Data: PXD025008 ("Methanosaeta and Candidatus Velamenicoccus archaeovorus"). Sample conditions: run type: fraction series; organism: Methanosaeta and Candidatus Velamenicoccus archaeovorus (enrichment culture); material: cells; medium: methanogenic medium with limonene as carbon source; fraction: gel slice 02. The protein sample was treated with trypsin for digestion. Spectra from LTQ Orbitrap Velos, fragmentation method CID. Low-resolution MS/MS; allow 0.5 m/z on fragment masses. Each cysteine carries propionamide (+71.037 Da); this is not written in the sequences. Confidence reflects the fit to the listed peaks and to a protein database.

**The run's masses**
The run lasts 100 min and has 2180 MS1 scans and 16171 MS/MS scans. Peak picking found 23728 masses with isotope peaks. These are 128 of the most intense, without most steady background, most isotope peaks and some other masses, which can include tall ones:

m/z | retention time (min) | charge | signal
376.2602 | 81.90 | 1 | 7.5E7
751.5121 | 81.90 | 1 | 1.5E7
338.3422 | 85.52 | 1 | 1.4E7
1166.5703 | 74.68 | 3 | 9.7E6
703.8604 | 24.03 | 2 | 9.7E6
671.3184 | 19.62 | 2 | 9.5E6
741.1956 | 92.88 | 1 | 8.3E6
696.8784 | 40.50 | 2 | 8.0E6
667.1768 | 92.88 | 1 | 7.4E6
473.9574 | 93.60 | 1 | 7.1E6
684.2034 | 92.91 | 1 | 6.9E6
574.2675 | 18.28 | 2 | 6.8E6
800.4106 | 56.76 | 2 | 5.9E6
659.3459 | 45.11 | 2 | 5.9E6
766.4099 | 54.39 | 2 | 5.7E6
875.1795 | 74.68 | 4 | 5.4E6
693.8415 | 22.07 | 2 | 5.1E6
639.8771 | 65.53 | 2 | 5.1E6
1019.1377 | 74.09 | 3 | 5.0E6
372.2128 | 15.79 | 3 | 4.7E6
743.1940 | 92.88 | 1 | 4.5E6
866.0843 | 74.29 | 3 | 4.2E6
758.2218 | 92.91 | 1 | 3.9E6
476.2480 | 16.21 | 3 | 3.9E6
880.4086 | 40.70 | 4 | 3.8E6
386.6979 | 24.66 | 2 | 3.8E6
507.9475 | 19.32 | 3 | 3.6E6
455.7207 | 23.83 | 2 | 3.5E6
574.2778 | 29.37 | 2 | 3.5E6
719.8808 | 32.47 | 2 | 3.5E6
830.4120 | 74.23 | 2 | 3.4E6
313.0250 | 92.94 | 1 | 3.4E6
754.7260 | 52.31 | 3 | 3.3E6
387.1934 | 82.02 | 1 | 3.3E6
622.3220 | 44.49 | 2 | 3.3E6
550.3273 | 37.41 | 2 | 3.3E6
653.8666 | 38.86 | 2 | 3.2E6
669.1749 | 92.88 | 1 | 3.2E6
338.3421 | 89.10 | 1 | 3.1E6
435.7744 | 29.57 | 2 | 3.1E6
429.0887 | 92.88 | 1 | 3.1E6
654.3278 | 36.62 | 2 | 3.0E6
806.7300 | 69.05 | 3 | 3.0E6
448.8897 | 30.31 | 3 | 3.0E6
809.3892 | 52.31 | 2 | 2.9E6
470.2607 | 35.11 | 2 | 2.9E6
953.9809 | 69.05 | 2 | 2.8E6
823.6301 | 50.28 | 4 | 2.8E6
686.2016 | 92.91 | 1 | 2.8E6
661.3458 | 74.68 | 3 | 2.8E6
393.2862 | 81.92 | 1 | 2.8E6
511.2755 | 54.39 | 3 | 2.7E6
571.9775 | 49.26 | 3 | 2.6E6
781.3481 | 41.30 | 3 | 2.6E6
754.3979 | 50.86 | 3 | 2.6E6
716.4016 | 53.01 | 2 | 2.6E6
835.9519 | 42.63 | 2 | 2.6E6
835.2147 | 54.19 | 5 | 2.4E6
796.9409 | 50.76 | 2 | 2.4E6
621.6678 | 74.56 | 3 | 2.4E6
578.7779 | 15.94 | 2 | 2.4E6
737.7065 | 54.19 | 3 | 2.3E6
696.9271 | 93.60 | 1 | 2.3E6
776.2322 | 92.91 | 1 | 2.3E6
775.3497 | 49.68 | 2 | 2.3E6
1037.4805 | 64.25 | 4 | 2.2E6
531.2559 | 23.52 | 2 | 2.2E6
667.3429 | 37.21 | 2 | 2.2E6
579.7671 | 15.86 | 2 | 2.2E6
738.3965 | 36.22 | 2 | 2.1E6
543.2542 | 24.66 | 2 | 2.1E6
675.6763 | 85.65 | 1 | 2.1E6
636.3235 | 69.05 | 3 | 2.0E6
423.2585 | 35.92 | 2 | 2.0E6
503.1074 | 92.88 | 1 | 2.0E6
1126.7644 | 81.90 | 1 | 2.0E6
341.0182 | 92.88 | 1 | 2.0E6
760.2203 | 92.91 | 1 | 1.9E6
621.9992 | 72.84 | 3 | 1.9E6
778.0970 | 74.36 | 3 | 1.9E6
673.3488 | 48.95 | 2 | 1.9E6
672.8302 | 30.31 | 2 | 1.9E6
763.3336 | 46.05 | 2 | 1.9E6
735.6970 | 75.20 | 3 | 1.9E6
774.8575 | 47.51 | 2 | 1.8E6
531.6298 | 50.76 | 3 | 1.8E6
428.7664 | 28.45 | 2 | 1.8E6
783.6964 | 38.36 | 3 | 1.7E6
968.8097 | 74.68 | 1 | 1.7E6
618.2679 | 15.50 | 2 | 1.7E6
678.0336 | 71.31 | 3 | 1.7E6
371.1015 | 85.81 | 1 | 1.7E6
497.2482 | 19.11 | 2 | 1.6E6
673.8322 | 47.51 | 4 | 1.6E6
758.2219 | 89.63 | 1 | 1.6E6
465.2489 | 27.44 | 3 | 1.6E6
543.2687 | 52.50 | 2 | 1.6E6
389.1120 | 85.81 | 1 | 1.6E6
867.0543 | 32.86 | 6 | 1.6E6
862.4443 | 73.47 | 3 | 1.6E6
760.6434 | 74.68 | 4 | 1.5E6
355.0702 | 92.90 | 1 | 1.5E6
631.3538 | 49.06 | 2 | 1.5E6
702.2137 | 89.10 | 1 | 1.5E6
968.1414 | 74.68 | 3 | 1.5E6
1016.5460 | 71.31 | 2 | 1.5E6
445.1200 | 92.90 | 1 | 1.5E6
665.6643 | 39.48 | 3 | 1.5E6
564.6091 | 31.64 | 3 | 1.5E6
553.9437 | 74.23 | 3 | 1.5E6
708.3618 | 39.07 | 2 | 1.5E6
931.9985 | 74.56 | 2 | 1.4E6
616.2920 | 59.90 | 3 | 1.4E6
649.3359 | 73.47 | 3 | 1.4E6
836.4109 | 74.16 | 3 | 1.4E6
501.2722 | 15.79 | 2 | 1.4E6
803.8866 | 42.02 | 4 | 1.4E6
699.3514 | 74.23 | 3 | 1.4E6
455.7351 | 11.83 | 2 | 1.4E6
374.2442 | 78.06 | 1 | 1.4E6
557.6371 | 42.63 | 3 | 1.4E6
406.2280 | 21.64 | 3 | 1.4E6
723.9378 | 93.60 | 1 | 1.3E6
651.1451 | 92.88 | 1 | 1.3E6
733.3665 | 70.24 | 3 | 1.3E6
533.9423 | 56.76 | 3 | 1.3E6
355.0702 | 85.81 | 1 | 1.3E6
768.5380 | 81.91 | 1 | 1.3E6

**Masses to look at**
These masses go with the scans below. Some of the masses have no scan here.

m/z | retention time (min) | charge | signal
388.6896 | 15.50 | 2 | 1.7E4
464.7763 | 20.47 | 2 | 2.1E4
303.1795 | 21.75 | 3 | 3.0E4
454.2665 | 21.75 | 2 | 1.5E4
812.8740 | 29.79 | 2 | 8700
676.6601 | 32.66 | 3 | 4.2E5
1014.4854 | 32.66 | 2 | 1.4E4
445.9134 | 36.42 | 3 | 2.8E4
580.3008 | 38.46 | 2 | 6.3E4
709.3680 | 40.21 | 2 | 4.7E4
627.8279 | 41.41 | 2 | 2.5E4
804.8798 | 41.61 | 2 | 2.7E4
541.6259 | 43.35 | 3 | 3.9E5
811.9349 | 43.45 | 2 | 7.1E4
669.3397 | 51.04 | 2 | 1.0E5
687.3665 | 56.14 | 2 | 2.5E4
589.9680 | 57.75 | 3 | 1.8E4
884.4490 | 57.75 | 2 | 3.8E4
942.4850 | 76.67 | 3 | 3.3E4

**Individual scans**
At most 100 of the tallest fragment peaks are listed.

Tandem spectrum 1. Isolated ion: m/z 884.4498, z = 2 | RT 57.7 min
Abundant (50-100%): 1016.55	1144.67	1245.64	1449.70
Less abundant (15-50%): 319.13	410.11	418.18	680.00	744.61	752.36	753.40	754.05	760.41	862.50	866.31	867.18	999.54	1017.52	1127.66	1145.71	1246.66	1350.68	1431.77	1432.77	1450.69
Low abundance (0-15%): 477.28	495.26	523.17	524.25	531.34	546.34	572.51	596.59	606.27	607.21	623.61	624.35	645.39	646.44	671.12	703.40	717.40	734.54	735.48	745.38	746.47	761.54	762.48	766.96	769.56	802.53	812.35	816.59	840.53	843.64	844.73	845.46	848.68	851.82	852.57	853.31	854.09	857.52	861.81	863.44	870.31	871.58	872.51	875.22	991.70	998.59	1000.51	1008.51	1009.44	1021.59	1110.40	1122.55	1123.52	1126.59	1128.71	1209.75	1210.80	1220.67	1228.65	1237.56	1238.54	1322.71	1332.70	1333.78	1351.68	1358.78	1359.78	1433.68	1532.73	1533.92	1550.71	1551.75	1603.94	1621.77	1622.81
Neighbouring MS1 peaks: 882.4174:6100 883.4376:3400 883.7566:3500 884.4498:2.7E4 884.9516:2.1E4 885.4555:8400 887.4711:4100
Candidate: FDFLTQQQNDLVTAK (prob. 99%)
Annotated peaks: 319.13 y3 +TAK | 418.18 y4 +V | 531.34 y5 +L | 646.44 y6 +D | 760.41 y7 +N | 1016.55 y9 +QQ | 1144.67 y10 +Q | 1245.64 y11 +T | 623.61 y11++ | 1358.78 y12 +L | 680.00 y12++ | 753.40 y13++ +F | 410.11 b3 +FDF | 523.17 b4 +L | 624.35 b5 +T | 752.36 b6 +Q | 1008.51 b8 +QQ | 1122.55 b9 +N | 1237.56 b10 +D | 1350.68 b11 +L | 1449.70 b12 +V | 1550.71 b13 +T | 1621.77 b14 +A | 998.59 y9-H2O | 999.54 y9-NH3 | 1126.59 y10-H2O | 1127.66 y10-NH3 | 1228.65 y11-NH3 | 606.27 b5-H2O | 735.48 b6-NH3 | 862.50 b7-H2O | 1220.67 b10-NH3 | 1332.70 b11-H2O | 1431.77 b12-H2O | 1432.77 b12-NH3 | 1532.73 b13-H2O | 495.26 a4 | 1322.71 a11 | 607.21 b5-H2O iso1 | 761.54 y7 iso1 | 1000.51 y9-NH3 iso1 | 1009.44 b8 iso1 | 1017.52 y9 iso1 | 1123.52 b9 iso1 | 1128.71 y10-NH3 iso1 | 1145.71 y10 iso1 | 1238.54 b10 iso1 | 1246.66 y11 iso1 | 1351.68 b11 iso1 | 1359.78 y12 iso1 | 1433.68 b12-NH3 iso1 | 1450.69 b12 iso1 | 1551.75 b13 iso1 | 1622.81 b14 iso1

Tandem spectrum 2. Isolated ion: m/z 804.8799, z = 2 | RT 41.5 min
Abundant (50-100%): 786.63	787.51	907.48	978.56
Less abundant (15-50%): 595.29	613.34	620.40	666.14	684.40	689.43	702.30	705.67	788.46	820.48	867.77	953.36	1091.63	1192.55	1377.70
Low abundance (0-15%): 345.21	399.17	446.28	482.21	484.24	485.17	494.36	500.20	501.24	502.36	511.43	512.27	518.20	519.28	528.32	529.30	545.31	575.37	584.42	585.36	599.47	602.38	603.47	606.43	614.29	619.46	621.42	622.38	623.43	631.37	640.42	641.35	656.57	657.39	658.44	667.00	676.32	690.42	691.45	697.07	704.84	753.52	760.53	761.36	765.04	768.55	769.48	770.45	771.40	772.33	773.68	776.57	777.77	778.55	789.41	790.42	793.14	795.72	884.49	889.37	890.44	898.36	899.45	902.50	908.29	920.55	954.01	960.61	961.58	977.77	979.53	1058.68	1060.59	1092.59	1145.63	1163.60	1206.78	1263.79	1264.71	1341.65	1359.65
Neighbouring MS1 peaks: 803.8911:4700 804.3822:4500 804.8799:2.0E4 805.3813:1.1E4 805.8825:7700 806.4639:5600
Candidate: ESEATLASMNETIGR (prob. 99%)
Annotated peaks: 345.21 y3 +IGR | 446.28 y4 +T | 575.37 y5 +E | 689.43 y6 +N | 820.48 y7 +M | 907.48 y8 +S | 978.56 y9 +A | 1091.63 y10 +L | 1192.55 y11 +T | 1263.79 y12 +A | 518.20 b5 | 631.37 b6 +L | 702.30 b7 +A | 920.55 b9 +SM | 1163.60 b11 +NE | 1377.70 b13 +TI | 960.61 y9-H2O | 399.17 b4-H2O | 500.20 b5-H2O | 613.34 b6-H2O | 684.40 b7-H2O | 771.40 b8-H2O | 902.50 b9-H2O | 1145.63 b11-H2O | 1359.65 b13-H2O | 614.29 b6-H2O iso1 | 690.42 y6 iso1 | 908.29 y8 iso1 | 979.53 y9 iso1 | 1092.59 y10 iso1

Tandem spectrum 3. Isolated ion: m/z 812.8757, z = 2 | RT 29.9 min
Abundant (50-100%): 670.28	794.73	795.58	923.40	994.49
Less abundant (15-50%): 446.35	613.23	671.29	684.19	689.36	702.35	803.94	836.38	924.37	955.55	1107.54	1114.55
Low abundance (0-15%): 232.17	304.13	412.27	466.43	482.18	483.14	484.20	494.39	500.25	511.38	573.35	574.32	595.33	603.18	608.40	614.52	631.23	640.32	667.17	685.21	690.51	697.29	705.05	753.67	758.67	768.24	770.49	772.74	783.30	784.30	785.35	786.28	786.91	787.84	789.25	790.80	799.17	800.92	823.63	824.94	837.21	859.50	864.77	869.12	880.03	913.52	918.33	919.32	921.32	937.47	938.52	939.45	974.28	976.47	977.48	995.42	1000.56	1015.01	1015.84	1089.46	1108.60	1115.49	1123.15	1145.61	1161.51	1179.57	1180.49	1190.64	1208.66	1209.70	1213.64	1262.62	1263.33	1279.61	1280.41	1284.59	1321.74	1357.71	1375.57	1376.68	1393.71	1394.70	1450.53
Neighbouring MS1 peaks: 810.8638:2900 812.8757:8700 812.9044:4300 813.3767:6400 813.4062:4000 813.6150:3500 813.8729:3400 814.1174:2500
Compared with scan 2, this peptide measures about 15.99 Da heavier. The peaks in common include that scan's b6, b7, y4 and y6. Moved by the same mass: that scan's b11 to 1179.57, b13 to 1393.71, y7 to 836.38, y8 to 923.40, y9 to 994.49.
Candidate: ESEATLASM[+15.9949]NETIGR (prob. 99%)
Annotated peaks: 232.17 y2 +GR | 446.35 y4 +TI | 689.36 y6 +NE | 836.38 y7 +M[+15.9949] | 923.40 y8 +S | 994.49 y9 +A | 1107.54 y10 +L | 1208.66 y11 +T | 1279.61 y12 +A | 640.32 y12++ | 705.05 y13++ +E | 631.23 b6 | 702.35 b7 +A | 789.25 b8 +S | 1179.57 b11 +M[+15.9949]NE | 1280.41 b12 +T | 1393.71 b13 +I | 1450.53 b14 +G | 976.47 y9-H2O | 1089.46 y10-H2O | 1190.64 y11-H2O | 500.25 b5-H2O | 613.23 b6-H2O | 918.33 b9-H2O | 1161.51 b11-H2O | 1375.57 b13-H2O | 803.94 precursor-H2O++ | 690.51 y6 iso1 | 837.21 y7 iso1 | 924.37 y8 iso1 | 995.42 y9 iso1 | 1108.60 y10 iso1 | 1180.49 b11 iso1 | 1209.70 y11 iso1

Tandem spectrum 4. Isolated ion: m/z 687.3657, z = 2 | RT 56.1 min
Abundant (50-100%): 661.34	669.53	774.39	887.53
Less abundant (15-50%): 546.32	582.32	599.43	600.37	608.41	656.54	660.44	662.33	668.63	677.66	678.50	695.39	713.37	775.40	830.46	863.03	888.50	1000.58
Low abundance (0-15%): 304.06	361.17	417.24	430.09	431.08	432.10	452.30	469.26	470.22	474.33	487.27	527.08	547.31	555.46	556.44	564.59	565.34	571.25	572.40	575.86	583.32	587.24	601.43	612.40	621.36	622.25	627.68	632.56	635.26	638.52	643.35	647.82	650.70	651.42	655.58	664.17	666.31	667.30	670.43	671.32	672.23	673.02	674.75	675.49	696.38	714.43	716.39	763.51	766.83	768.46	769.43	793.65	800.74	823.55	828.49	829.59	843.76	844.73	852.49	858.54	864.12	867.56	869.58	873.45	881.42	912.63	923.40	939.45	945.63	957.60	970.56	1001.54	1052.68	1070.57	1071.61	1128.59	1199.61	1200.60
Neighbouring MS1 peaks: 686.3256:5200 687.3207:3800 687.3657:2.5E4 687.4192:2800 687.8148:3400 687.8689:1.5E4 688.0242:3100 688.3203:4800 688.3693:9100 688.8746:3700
Candidate: GTSQLLLDELER (prob. 99%)
Annotated peaks: 304.06 y2 +ER | 417.24 y3 +L | 546.32 y4 +E | 661.34 y5 +D | 774.39 y6 +L | 887.53 y7 +L | 1000.58 y8 +L | 1128.59 y9 +Q | 608.41 y10++ +S | 487.27 b5 | 600.37 b6 +L | 713.37 b7 +L | 828.49 b8 +D | 957.60 b9 +E | 1070.57 b10 +L | 1199.61 b11 +E | 643.35 y5-H2O | 869.58 y7-H2O | 469.26 b5-H2O | 582.32 b6-H2O | 695.39 b7-H2O | 939.45 b9-H2O | 1052.68 b10-H2O | 572.40 a6 | 678.50 precursor-H2O++ | 547.31 y4 iso1 | 601.43 b6 iso1 | 662.33 y5 iso1 | 714.43 b7 iso1 | 775.40 y6 iso1 | 829.59 b8 iso1 | 888.50 y7 iso1 | 1001.54 y8 iso1 | 1071.61 b10 iso1 | 1200.60 b11 iso1

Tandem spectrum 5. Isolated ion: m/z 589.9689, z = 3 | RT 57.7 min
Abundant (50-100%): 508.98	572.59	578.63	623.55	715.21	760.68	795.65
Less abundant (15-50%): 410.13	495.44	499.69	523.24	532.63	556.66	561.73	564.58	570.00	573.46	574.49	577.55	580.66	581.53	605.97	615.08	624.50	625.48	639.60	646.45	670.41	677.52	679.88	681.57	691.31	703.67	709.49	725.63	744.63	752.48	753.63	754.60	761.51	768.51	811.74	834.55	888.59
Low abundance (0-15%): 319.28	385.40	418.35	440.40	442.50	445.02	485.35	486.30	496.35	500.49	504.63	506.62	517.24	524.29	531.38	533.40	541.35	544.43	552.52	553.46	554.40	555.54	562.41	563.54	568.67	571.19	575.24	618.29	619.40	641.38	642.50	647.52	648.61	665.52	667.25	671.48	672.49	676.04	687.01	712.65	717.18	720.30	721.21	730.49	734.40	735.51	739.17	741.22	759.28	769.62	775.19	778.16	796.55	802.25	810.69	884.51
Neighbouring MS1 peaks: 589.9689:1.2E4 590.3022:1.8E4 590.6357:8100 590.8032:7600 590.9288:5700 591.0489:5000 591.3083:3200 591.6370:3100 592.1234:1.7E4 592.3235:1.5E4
The same neutral mass as scan 1, at another charge and at about the same time. The peaks in common include scan 1's b6, y3, y4, y5, y6, y7, y11++ and y13++.
Candidate: FDFLTQQQNDLVTAK (prob. 99%)
Annotated peaks: 319.28 y3 +TAK | 418.35 y4 +V | 531.38 y5 +L | 646.45 y6 +D | 760.68 y7 +N | 888.59 y8 +Q | 445.02 y8++ | 508.98 y9++ +Q | 623.55 y11++ +TQ | 753.63 y13++ +FL | 523.24 b4 | 752.48 b6 +TQ | 676.04 b11++ | 725.63 b12++ +V | 524.29 b4 iso1 | 647.52 y6 iso1 | 761.51 y7 iso1

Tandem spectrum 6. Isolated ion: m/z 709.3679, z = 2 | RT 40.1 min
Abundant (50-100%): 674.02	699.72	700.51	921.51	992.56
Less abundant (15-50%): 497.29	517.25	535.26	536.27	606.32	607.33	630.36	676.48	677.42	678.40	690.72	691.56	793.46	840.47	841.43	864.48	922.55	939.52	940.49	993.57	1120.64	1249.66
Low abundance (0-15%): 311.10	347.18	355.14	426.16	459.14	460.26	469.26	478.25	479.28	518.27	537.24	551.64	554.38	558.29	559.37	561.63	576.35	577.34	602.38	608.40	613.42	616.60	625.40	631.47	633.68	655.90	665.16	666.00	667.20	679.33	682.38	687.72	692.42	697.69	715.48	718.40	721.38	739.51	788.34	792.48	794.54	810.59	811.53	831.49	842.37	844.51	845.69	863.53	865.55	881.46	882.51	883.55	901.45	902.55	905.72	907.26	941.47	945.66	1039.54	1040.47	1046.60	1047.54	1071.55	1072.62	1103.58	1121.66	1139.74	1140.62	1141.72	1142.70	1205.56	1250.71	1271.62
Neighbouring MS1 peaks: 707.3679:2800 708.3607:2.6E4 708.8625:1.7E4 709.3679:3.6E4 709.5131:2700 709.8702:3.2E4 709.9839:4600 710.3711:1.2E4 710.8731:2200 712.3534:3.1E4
Candidate: APEQAGAYLGIAEK (prob. 99%)
Annotated peaks: 347.18 y3 +AEK | 460.26 y4 +I | 517.25 y5 +G | 630.36 y6 +L | 793.46 y7 +Y | 864.48 y8 +A | 921.51 y9 +G | 992.56 y10 +A | 1120.64 y11 +Q | 1249.66 y12 +E | 674.02 y13++ +P | 426.16 b4 | 497.29 b5 +A | 554.38 b6 +G | 788.34 b8 +AY | 901.45 b9 +L | 1071.55 b11 +GI | 1142.70 b12 +A | 1271.62 b13 +E | 613.42 y6-NH3 | 1103.58 y11-NH3 | 940.49 b10-H2O | 469.26 a5 | 625.40 b7 or y12++ | 518.27 y5 iso1 | 631.47 y6 iso1 | 794.54 y7 iso1 | 865.55 y8 iso1 | 902.55 b9 iso1 | 922.55 y9 iso1 | 993.57 y10 iso1 | 1072.62 b11 iso1 | 1121.66 y11 iso1 | 1250.71 y12 iso1

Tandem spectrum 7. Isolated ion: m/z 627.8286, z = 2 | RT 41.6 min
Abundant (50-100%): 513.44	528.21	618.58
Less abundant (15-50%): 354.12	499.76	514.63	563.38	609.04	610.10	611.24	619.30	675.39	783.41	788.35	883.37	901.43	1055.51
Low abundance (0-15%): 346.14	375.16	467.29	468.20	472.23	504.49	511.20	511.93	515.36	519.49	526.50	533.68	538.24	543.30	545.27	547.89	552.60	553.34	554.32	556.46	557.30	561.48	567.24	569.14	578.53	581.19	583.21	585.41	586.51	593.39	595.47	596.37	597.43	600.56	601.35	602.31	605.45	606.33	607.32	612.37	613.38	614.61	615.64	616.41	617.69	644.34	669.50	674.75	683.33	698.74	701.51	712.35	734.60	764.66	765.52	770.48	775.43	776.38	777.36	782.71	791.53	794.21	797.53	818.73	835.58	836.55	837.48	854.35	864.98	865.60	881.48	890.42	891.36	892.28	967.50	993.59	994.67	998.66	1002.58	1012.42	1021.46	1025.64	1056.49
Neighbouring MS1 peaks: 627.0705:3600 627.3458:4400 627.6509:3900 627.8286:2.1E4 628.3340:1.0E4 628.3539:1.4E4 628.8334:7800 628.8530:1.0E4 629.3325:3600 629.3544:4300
Candidate: GMVLAATGSITPH (prob. 99%)
Annotated peaks: 354.12 y3 +TPH | 467.29 y4 +I | 554.32 y5 +S | 611.24 y6 +G | 712.35 y7 +T | 783.41 y8 +A | 854.35 y9 +A | 967.50 y10 +L | 472.23 b5 | 543.30 b6 +A | 644.34 b7 +T | 788.35 b9 +GS | 901.43 b10 +I | 1002.58 b11 +T | 683.33 b8-H2O | 883.37 b10-H2O | 618.58 precursor-H2O++ | 612.37 y6 iso1

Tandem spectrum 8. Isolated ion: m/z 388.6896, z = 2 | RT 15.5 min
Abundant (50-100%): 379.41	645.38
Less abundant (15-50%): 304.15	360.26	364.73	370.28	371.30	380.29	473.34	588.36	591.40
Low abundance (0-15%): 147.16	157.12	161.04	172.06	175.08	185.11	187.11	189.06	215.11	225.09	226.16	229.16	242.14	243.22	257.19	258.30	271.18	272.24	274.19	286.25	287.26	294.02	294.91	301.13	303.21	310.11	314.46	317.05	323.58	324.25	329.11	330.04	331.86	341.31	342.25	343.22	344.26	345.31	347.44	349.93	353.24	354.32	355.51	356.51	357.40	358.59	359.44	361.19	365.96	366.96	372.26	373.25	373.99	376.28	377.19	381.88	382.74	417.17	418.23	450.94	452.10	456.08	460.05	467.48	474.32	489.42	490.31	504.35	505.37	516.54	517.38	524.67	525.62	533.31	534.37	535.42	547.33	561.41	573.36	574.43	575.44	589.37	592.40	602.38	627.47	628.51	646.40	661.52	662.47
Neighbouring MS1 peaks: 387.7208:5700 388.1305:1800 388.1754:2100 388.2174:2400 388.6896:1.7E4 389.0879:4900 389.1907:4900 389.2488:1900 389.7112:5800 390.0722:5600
Candidate: MGDLGQR (prob. 99%)
Annotated peaks: 175.08 y1 +R | 303.21 y2 +Q | 360.26 y3 +G | 473.34 y4 +L | 588.36 y5 +D | 645.38 y6 +G | 189.06 b2 +MG | 304.15 b3 +D | 417.17 b4 +L | 602.38 b6 +GQ | 157.12 y1-H2O | 343.22 y3-NH3 | 379.41 precursor-H2O++ | 361.19 y3 iso1 | 418.23 b4 iso1 | 589.37 y5 iso1 | 646.40 y6 iso1

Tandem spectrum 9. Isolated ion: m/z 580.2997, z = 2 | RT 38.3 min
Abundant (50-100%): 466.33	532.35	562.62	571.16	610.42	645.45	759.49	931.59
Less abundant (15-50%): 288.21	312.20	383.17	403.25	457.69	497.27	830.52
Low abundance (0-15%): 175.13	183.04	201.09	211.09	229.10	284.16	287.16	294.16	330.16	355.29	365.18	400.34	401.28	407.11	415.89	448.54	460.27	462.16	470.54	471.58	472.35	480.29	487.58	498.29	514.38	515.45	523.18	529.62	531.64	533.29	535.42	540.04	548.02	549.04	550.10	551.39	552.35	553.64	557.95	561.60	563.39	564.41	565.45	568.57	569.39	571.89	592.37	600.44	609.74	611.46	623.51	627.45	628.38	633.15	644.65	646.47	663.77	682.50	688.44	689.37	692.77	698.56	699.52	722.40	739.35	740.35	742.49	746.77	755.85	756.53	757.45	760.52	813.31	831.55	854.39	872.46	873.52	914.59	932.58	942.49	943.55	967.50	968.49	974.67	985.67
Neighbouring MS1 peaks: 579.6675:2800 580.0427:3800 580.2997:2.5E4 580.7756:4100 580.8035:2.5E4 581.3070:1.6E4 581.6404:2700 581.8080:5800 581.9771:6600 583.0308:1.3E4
Candidate: EVTANIEDLR (prob. 99%)
Annotated peaks: 175.13 y1 +R | 288.21 y2 +L | 403.25 y3 +D | 532.35 y4 +E | 645.45 y5 +I | 759.49 y6 +N | 830.52 y7 +A | 931.59 y8 +T | 466.33 y8++ | 229.10 b2 +EV | 330.16 b3 +T | 401.28 b4 +A | 757.45 b7 +NIE | 872.46 b8 +D | 514.38 y4-H2O | 627.45 y5-H2O | 742.49 y6-NH3 | 211.09 b2-H2O | 312.20 b3-H2O | 383.17 b4-H2O | 497.27 b5-H2O | 610.42 b6-H2O | 739.35 b7-H2O | 967.50 b9-H2O | 201.09 a2 | 600.44 a6 | 571.16 precursor-H2O++ | 533.29 y4 iso1 | 611.46 b6-H2O iso1 | 646.47 y5 iso1 | 760.52 y6 iso1 | 831.55 y7 iso1 | 873.52 b8 iso1 | 932.58 y8 iso1

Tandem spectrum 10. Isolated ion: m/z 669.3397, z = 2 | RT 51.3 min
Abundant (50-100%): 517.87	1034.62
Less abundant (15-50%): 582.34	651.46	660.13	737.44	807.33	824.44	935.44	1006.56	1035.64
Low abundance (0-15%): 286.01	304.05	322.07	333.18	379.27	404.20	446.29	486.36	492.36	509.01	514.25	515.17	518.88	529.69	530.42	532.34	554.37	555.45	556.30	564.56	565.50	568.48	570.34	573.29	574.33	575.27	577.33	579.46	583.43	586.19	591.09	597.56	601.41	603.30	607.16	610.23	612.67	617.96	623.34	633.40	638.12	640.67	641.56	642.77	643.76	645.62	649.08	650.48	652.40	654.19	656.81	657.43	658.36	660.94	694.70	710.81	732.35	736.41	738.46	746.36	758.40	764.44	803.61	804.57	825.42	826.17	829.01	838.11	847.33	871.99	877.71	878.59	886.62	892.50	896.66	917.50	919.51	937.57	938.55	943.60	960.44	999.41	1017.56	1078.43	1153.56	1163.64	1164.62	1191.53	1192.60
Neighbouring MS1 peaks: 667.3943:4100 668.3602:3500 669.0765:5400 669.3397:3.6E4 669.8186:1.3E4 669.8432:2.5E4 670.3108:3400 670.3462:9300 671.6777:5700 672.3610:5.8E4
Candidate: SSEPLSYQWLK (prob. 99%)
Annotated peaks: 446.29 y3 +WLK | 574.33 y4 +Q | 737.44 y5 +Y | 824.44 y6 +S | 937.57 y7 +L | 1034.62 y8 +P | 517.87 y8++ | 1163.64 y9 +E | 582.34 y9++ | 304.05 b3 +SSE | 514.25 b5 +PL | 764.44 b7 +SY | 892.50 b8 +Q | 1078.43 b9 +W | 1191.53 b10 +L | 807.33 y6-NH3 | 919.51 y7-H2O | 1017.56 y8-NH3 | 286.01 b3-H2O | 746.36 b7-H2O | 736.41 a7 | 573.29 a6 or y9-H2O++ | 660.13 precursor-H2O++ | 515.17 b5 iso1 | 575.27 y4 iso1 | 738.46 y5 iso1 | 825.42 y6 iso1 | 938.55 y7 iso1 | 1035.64 y8 iso1 | 1192.60 b10 iso1

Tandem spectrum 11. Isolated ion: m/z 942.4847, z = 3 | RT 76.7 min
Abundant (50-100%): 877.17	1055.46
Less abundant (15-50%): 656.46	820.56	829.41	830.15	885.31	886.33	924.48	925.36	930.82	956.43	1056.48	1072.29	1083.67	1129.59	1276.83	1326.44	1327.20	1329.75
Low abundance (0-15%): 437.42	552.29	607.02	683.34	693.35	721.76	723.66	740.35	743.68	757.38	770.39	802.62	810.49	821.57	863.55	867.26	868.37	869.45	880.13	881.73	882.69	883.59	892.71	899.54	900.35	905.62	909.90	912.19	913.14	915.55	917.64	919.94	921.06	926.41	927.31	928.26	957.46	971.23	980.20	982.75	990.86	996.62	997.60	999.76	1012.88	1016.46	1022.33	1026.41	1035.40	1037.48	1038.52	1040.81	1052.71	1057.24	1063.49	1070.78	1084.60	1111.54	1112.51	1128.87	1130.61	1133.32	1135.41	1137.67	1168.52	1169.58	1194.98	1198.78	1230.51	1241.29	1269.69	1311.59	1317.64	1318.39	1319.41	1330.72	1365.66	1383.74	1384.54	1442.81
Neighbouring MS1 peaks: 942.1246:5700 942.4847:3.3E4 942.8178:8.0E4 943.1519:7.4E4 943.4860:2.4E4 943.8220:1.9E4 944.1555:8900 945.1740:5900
Candidate: AVGSSQNISTAITVINTIVADSMDYVR (prob. 99%)
Annotated peaks: 552.29 y4 | 683.34 y5 +M | 770.39 y6 +S | 885.31 y7 +D | 956.43 y8 +A | 1055.46 y9 +V | 1168.52 y10 +I | 1269.69 y11 +T | 1383.74 y12 +N | 905.62 y16++ | 757.38 b8 | 1016.46 b11 +STA | 1129.59 b12 +I | 1329.75 b14 +TV | 1442.81 b15 +I | 829.41 b17++ +NT | 971.23 b20++ +IVA | 1072.29 b22++ +DS | 1276.83 b25++ +MDY | 1326.44 b26++ +V | 868.37 y7-NH3 | 1037.48 y9-H2O | 1365.66 y12-H2O | 1111.54 b12-H2O | 656.46 b14-H2O++ | 820.56 b17-H2O++ | 877.17 b18-H2O++ | 869.45 y7-NH3 iso1 | 886.33 y7 iso1 | 957.46 y8 iso1 | 1056.48 y9 iso1 | 1112.51 b12-H2O iso1 | 1130.61 b12 iso1 | 1169.58 y10 iso1 | 1330.72 b14 iso1

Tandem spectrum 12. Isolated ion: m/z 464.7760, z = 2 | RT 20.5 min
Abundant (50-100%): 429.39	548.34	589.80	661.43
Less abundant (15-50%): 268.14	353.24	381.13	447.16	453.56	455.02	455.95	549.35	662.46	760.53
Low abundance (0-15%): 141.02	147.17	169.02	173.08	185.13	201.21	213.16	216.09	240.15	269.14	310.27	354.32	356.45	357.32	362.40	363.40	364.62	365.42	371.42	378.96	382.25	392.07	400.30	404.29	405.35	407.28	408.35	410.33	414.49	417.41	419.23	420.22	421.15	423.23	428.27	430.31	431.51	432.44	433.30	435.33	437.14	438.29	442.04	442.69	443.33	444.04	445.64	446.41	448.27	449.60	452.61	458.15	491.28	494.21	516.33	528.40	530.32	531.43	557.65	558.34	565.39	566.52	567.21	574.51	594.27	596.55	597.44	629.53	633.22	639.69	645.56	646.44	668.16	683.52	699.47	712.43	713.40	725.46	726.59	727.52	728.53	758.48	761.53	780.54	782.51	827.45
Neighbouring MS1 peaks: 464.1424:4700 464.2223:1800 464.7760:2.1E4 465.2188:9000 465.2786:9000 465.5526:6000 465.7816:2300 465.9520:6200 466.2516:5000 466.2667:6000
Candidate: APVIGSSVAK (prob. 95%)
Annotated peaks: 147.17 y1 +K | 404.29 y4 +SVA | 491.28 y5 +S | 548.34 y6 +G | 661.43 y7 +I | 760.53 y8 +V | 429.39 y9++ +P | 169.02 b2 +AP | 268.14 b3 +V | 782.51 b9 | 530.32 y6-H2O | 240.15 a3 | 353.24 a4 | 381.13 b4 or y8++ | 455.95 precursor-H2O++ | 549.35 y6 iso1 | 662.46 y7 iso1 | 761.53 y8 iso1

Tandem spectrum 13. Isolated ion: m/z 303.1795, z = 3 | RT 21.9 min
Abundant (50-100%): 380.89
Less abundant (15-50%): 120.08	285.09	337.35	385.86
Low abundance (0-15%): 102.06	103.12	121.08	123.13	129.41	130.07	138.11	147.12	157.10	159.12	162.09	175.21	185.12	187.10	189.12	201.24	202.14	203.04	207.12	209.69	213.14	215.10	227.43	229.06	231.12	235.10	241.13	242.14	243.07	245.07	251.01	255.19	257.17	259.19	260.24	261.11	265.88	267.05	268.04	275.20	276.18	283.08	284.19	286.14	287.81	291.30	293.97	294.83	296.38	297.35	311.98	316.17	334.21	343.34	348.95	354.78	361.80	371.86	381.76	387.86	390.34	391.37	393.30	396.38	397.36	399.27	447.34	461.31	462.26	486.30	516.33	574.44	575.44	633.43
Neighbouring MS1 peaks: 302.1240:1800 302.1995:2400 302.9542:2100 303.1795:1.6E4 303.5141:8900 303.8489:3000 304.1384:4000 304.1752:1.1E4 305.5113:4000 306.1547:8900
Candidate: FSVLADKK (prob. 99%)
Annotated peaks: 275.20 y2 +KK | 390.34 y3 +D | 461.31 y4 +A | 574.44 y5 +L | 287.81 y5++ | 337.35 y6++ +V | 380.89 y7++ +S | 235.10 b2 +FS | 316.17 b3-H2O | 207.12 a2 | 120.08 Imm-F | 391.37 y3 iso1 | 462.26 y4 iso1 | 575.44 y5 iso1

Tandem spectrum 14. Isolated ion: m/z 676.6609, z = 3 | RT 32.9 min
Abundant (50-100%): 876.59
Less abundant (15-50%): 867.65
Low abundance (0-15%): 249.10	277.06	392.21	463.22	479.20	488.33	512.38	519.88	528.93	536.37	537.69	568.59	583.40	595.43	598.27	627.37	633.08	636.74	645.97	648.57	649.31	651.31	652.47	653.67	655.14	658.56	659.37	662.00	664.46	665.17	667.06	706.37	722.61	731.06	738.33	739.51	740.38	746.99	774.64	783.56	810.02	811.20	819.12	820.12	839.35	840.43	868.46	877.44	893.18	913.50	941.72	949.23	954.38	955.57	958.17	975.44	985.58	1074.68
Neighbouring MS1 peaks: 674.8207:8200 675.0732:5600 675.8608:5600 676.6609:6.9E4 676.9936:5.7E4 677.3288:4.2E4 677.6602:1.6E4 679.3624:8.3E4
Candidate: IYDASRPATVDTSDQNFK (prob. 99%)
Annotated peaks: 651.31 y5 | 738.33 y6 +S | 839.35 y7 +T | 954.38 y8 +D | 662.00 y12++ | 783.56 y14++ +SR | 819.12 y15++ +A | 876.59 y16++ +D | 958.17 y17++ +Y | 392.21 b3 +IYD | 706.37 b6 +ASR | 975.44 b9 +PAT | 537.69 b10++ +V | 595.43 b11++ +D | 645.97 b12++ +T | 249.10 a2 | 867.65 y16-H2O++ or b16++ | 652.47 y5 iso1 | 739.51 y6 iso1 | 840.43 y7 iso1 | 955.57 y8 iso1

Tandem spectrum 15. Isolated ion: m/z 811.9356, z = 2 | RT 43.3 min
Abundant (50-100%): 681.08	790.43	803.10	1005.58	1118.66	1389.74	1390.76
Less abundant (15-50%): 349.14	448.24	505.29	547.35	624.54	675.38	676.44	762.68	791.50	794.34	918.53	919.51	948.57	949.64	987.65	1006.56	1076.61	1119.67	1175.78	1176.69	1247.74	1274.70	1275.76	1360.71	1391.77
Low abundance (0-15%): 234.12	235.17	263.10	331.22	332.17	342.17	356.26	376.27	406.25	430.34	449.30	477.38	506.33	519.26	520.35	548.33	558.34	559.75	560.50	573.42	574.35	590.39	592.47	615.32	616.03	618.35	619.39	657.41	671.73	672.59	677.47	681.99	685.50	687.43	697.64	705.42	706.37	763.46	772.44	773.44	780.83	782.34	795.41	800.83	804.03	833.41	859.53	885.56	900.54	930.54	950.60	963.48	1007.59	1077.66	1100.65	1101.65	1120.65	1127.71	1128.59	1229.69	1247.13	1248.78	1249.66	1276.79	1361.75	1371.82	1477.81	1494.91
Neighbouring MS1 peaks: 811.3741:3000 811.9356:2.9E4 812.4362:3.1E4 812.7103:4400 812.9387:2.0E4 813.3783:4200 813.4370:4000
Candidate: VYLELSKDGAVVDSK (prob. 99%)
Annotated peaks: 234.12 y2 +SK | 349.14 y3 +D | 448.24 y4 +V | 547.35 y5 +V | 675.38 y7 +GA | 790.43 y8 +D | 918.53 y9 +K | 1005.58 y10 +S | 1118.66 y11 +L | 1247.74 y12 +E | 624.54 y12++ | 1360.71 y13 +L | 681.08 y13++ | 762.68 y14++ +Y | 263.10 b2 +VY | 376.27 b3 +L | 505.29 b4 +E | 705.42 b6 +LS | 833.41 b7 +K | 948.57 b8 +D | 1076.61 b10 +GA | 1175.78 b11 +V | 1274.70 b12 +V | 1389.74 b13 +D | 331.22 y3-H2O | 430.34 y4-H2O | 657.41 y7-H2O | 772.44 y8-H2O | 900.54 y9-H2O | 1100.65 y11-H2O | 1229.69 y12-H2O | 615.32 y12-H2O++ | 687.43 b6-H2O | 930.54 b8-H2O | 1371.82 b13-H2O | 477.38 a4 | 590.39 a5 | 618.35 y6 or b5 | 987.65 b9-H2O or y10-H2O | 803.10 precursor-H2O++ | 449.30 y4 iso1 | 506.33 b4 iso1 | 548.33 y5 iso1 | 676.44 y7 iso1 | 706.37 b6 iso1 | 791.50 y8 iso1 | 919.51 y9 iso1 | 949.64 b8 iso1 | 1006.56 y10 iso1 | 1077.66 b10 iso1 | 1119.67 y11 iso1 | 1176.69 b11 iso1 | 1248.78 y12 iso1 | 1275.76 b12 iso1 | 1361.75 y13 iso1 | 1390.76 b13 iso1

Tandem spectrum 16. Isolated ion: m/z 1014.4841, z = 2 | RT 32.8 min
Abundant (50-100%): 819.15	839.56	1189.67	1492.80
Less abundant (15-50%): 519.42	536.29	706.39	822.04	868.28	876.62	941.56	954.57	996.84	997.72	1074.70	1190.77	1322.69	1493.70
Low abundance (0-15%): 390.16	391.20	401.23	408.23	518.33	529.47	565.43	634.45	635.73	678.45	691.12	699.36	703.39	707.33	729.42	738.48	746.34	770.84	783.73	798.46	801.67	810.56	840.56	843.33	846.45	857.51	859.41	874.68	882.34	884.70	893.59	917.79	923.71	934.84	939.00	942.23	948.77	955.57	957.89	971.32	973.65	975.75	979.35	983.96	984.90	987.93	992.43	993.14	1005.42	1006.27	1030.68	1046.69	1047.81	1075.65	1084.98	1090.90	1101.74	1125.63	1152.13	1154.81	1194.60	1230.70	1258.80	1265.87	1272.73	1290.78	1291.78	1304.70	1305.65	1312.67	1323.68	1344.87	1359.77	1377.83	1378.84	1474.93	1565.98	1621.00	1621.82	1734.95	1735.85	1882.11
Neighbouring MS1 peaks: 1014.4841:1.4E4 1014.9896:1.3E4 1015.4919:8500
The same neutral mass as scan 14, at another charge and at about the same time. Recurring here: that scan's b6, b9, y6, y7, y8, y15++ and y16++.
Candidate: IYDASRPATVDTSDQNFK (prob. 99%)
Annotated peaks: 408.23 y3 +NFK | 536.29 y4 +Q | 738.48 y6 +SD | 839.56 y7 +T | 954.57 y8 +D | 1322.69 y12 | 1565.98 y14 +SR | 819.15 y15++ +A | 876.62 y16++ +D | 706.39 b6 | 874.68 b8 +PA | 975.75 b9 +T | 1074.70 b10 +V | 1189.67 b11 +D | 1290.78 b12 +T | 1377.83 b13 +S | 1492.80 b14 +D | 1621.00 b15 +Q | 1734.95 b16 +N | 1882.11 b17 +F | 941.56 b17++ | 519.42 y4-NH3 | 634.45 y5-NH3 | 1304.70 y12-H2O | 857.51 b8-NH3 | 1272.73 b12-H2O | 1359.77 b13-H2O | 1474.93 b14-H2O | 678.45 a6 | 1046.69 a10 | 518.33 y4-H2O or y9-H2O++ | 707.33 b6 iso1 | 840.56 y7 iso1 | 955.57 y8 iso1 | 1075.65 b10 iso1 | 1190.77 b11 iso1 | 1291.78 b12 iso1 | 1323.68 y12 iso1 | 1493.70 b14 iso1 | 1621.82 b15 iso1 | 1735.85 b16 iso1

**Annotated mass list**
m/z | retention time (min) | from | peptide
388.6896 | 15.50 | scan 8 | MGDLGQR
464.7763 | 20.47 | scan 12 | APVIGSSVAK
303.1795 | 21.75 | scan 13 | FSVLADKK
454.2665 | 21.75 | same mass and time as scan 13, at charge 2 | FSVLADKK
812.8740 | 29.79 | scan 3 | ESEATLASM[+15.9949]NETIGR
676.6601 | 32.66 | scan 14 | IYDASRPATVDTSDQNFK
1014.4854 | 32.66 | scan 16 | IYDASRPATVDTSDQNFK
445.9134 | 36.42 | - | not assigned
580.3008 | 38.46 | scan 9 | EVTANIEDLR
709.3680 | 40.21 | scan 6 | APEQAGAYLGIAEK
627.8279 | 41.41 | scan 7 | GMVLAATGSITPH
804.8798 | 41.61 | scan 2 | ESEATLASMNETIGR
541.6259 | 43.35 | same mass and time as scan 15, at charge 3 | VYLELSKDGAVVDSK
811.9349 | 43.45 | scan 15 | VYLELSKDGAVVDSK
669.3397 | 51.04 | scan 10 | SSEPLSYQWLK
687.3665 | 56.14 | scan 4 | GTSQLLLDELER
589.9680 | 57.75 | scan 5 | FDFLTQQQNDLVTAK
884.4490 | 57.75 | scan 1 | FDFLTQQQNDLVTAK
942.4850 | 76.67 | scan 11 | AVGSSQNISTAITVINTIVADSMDYVR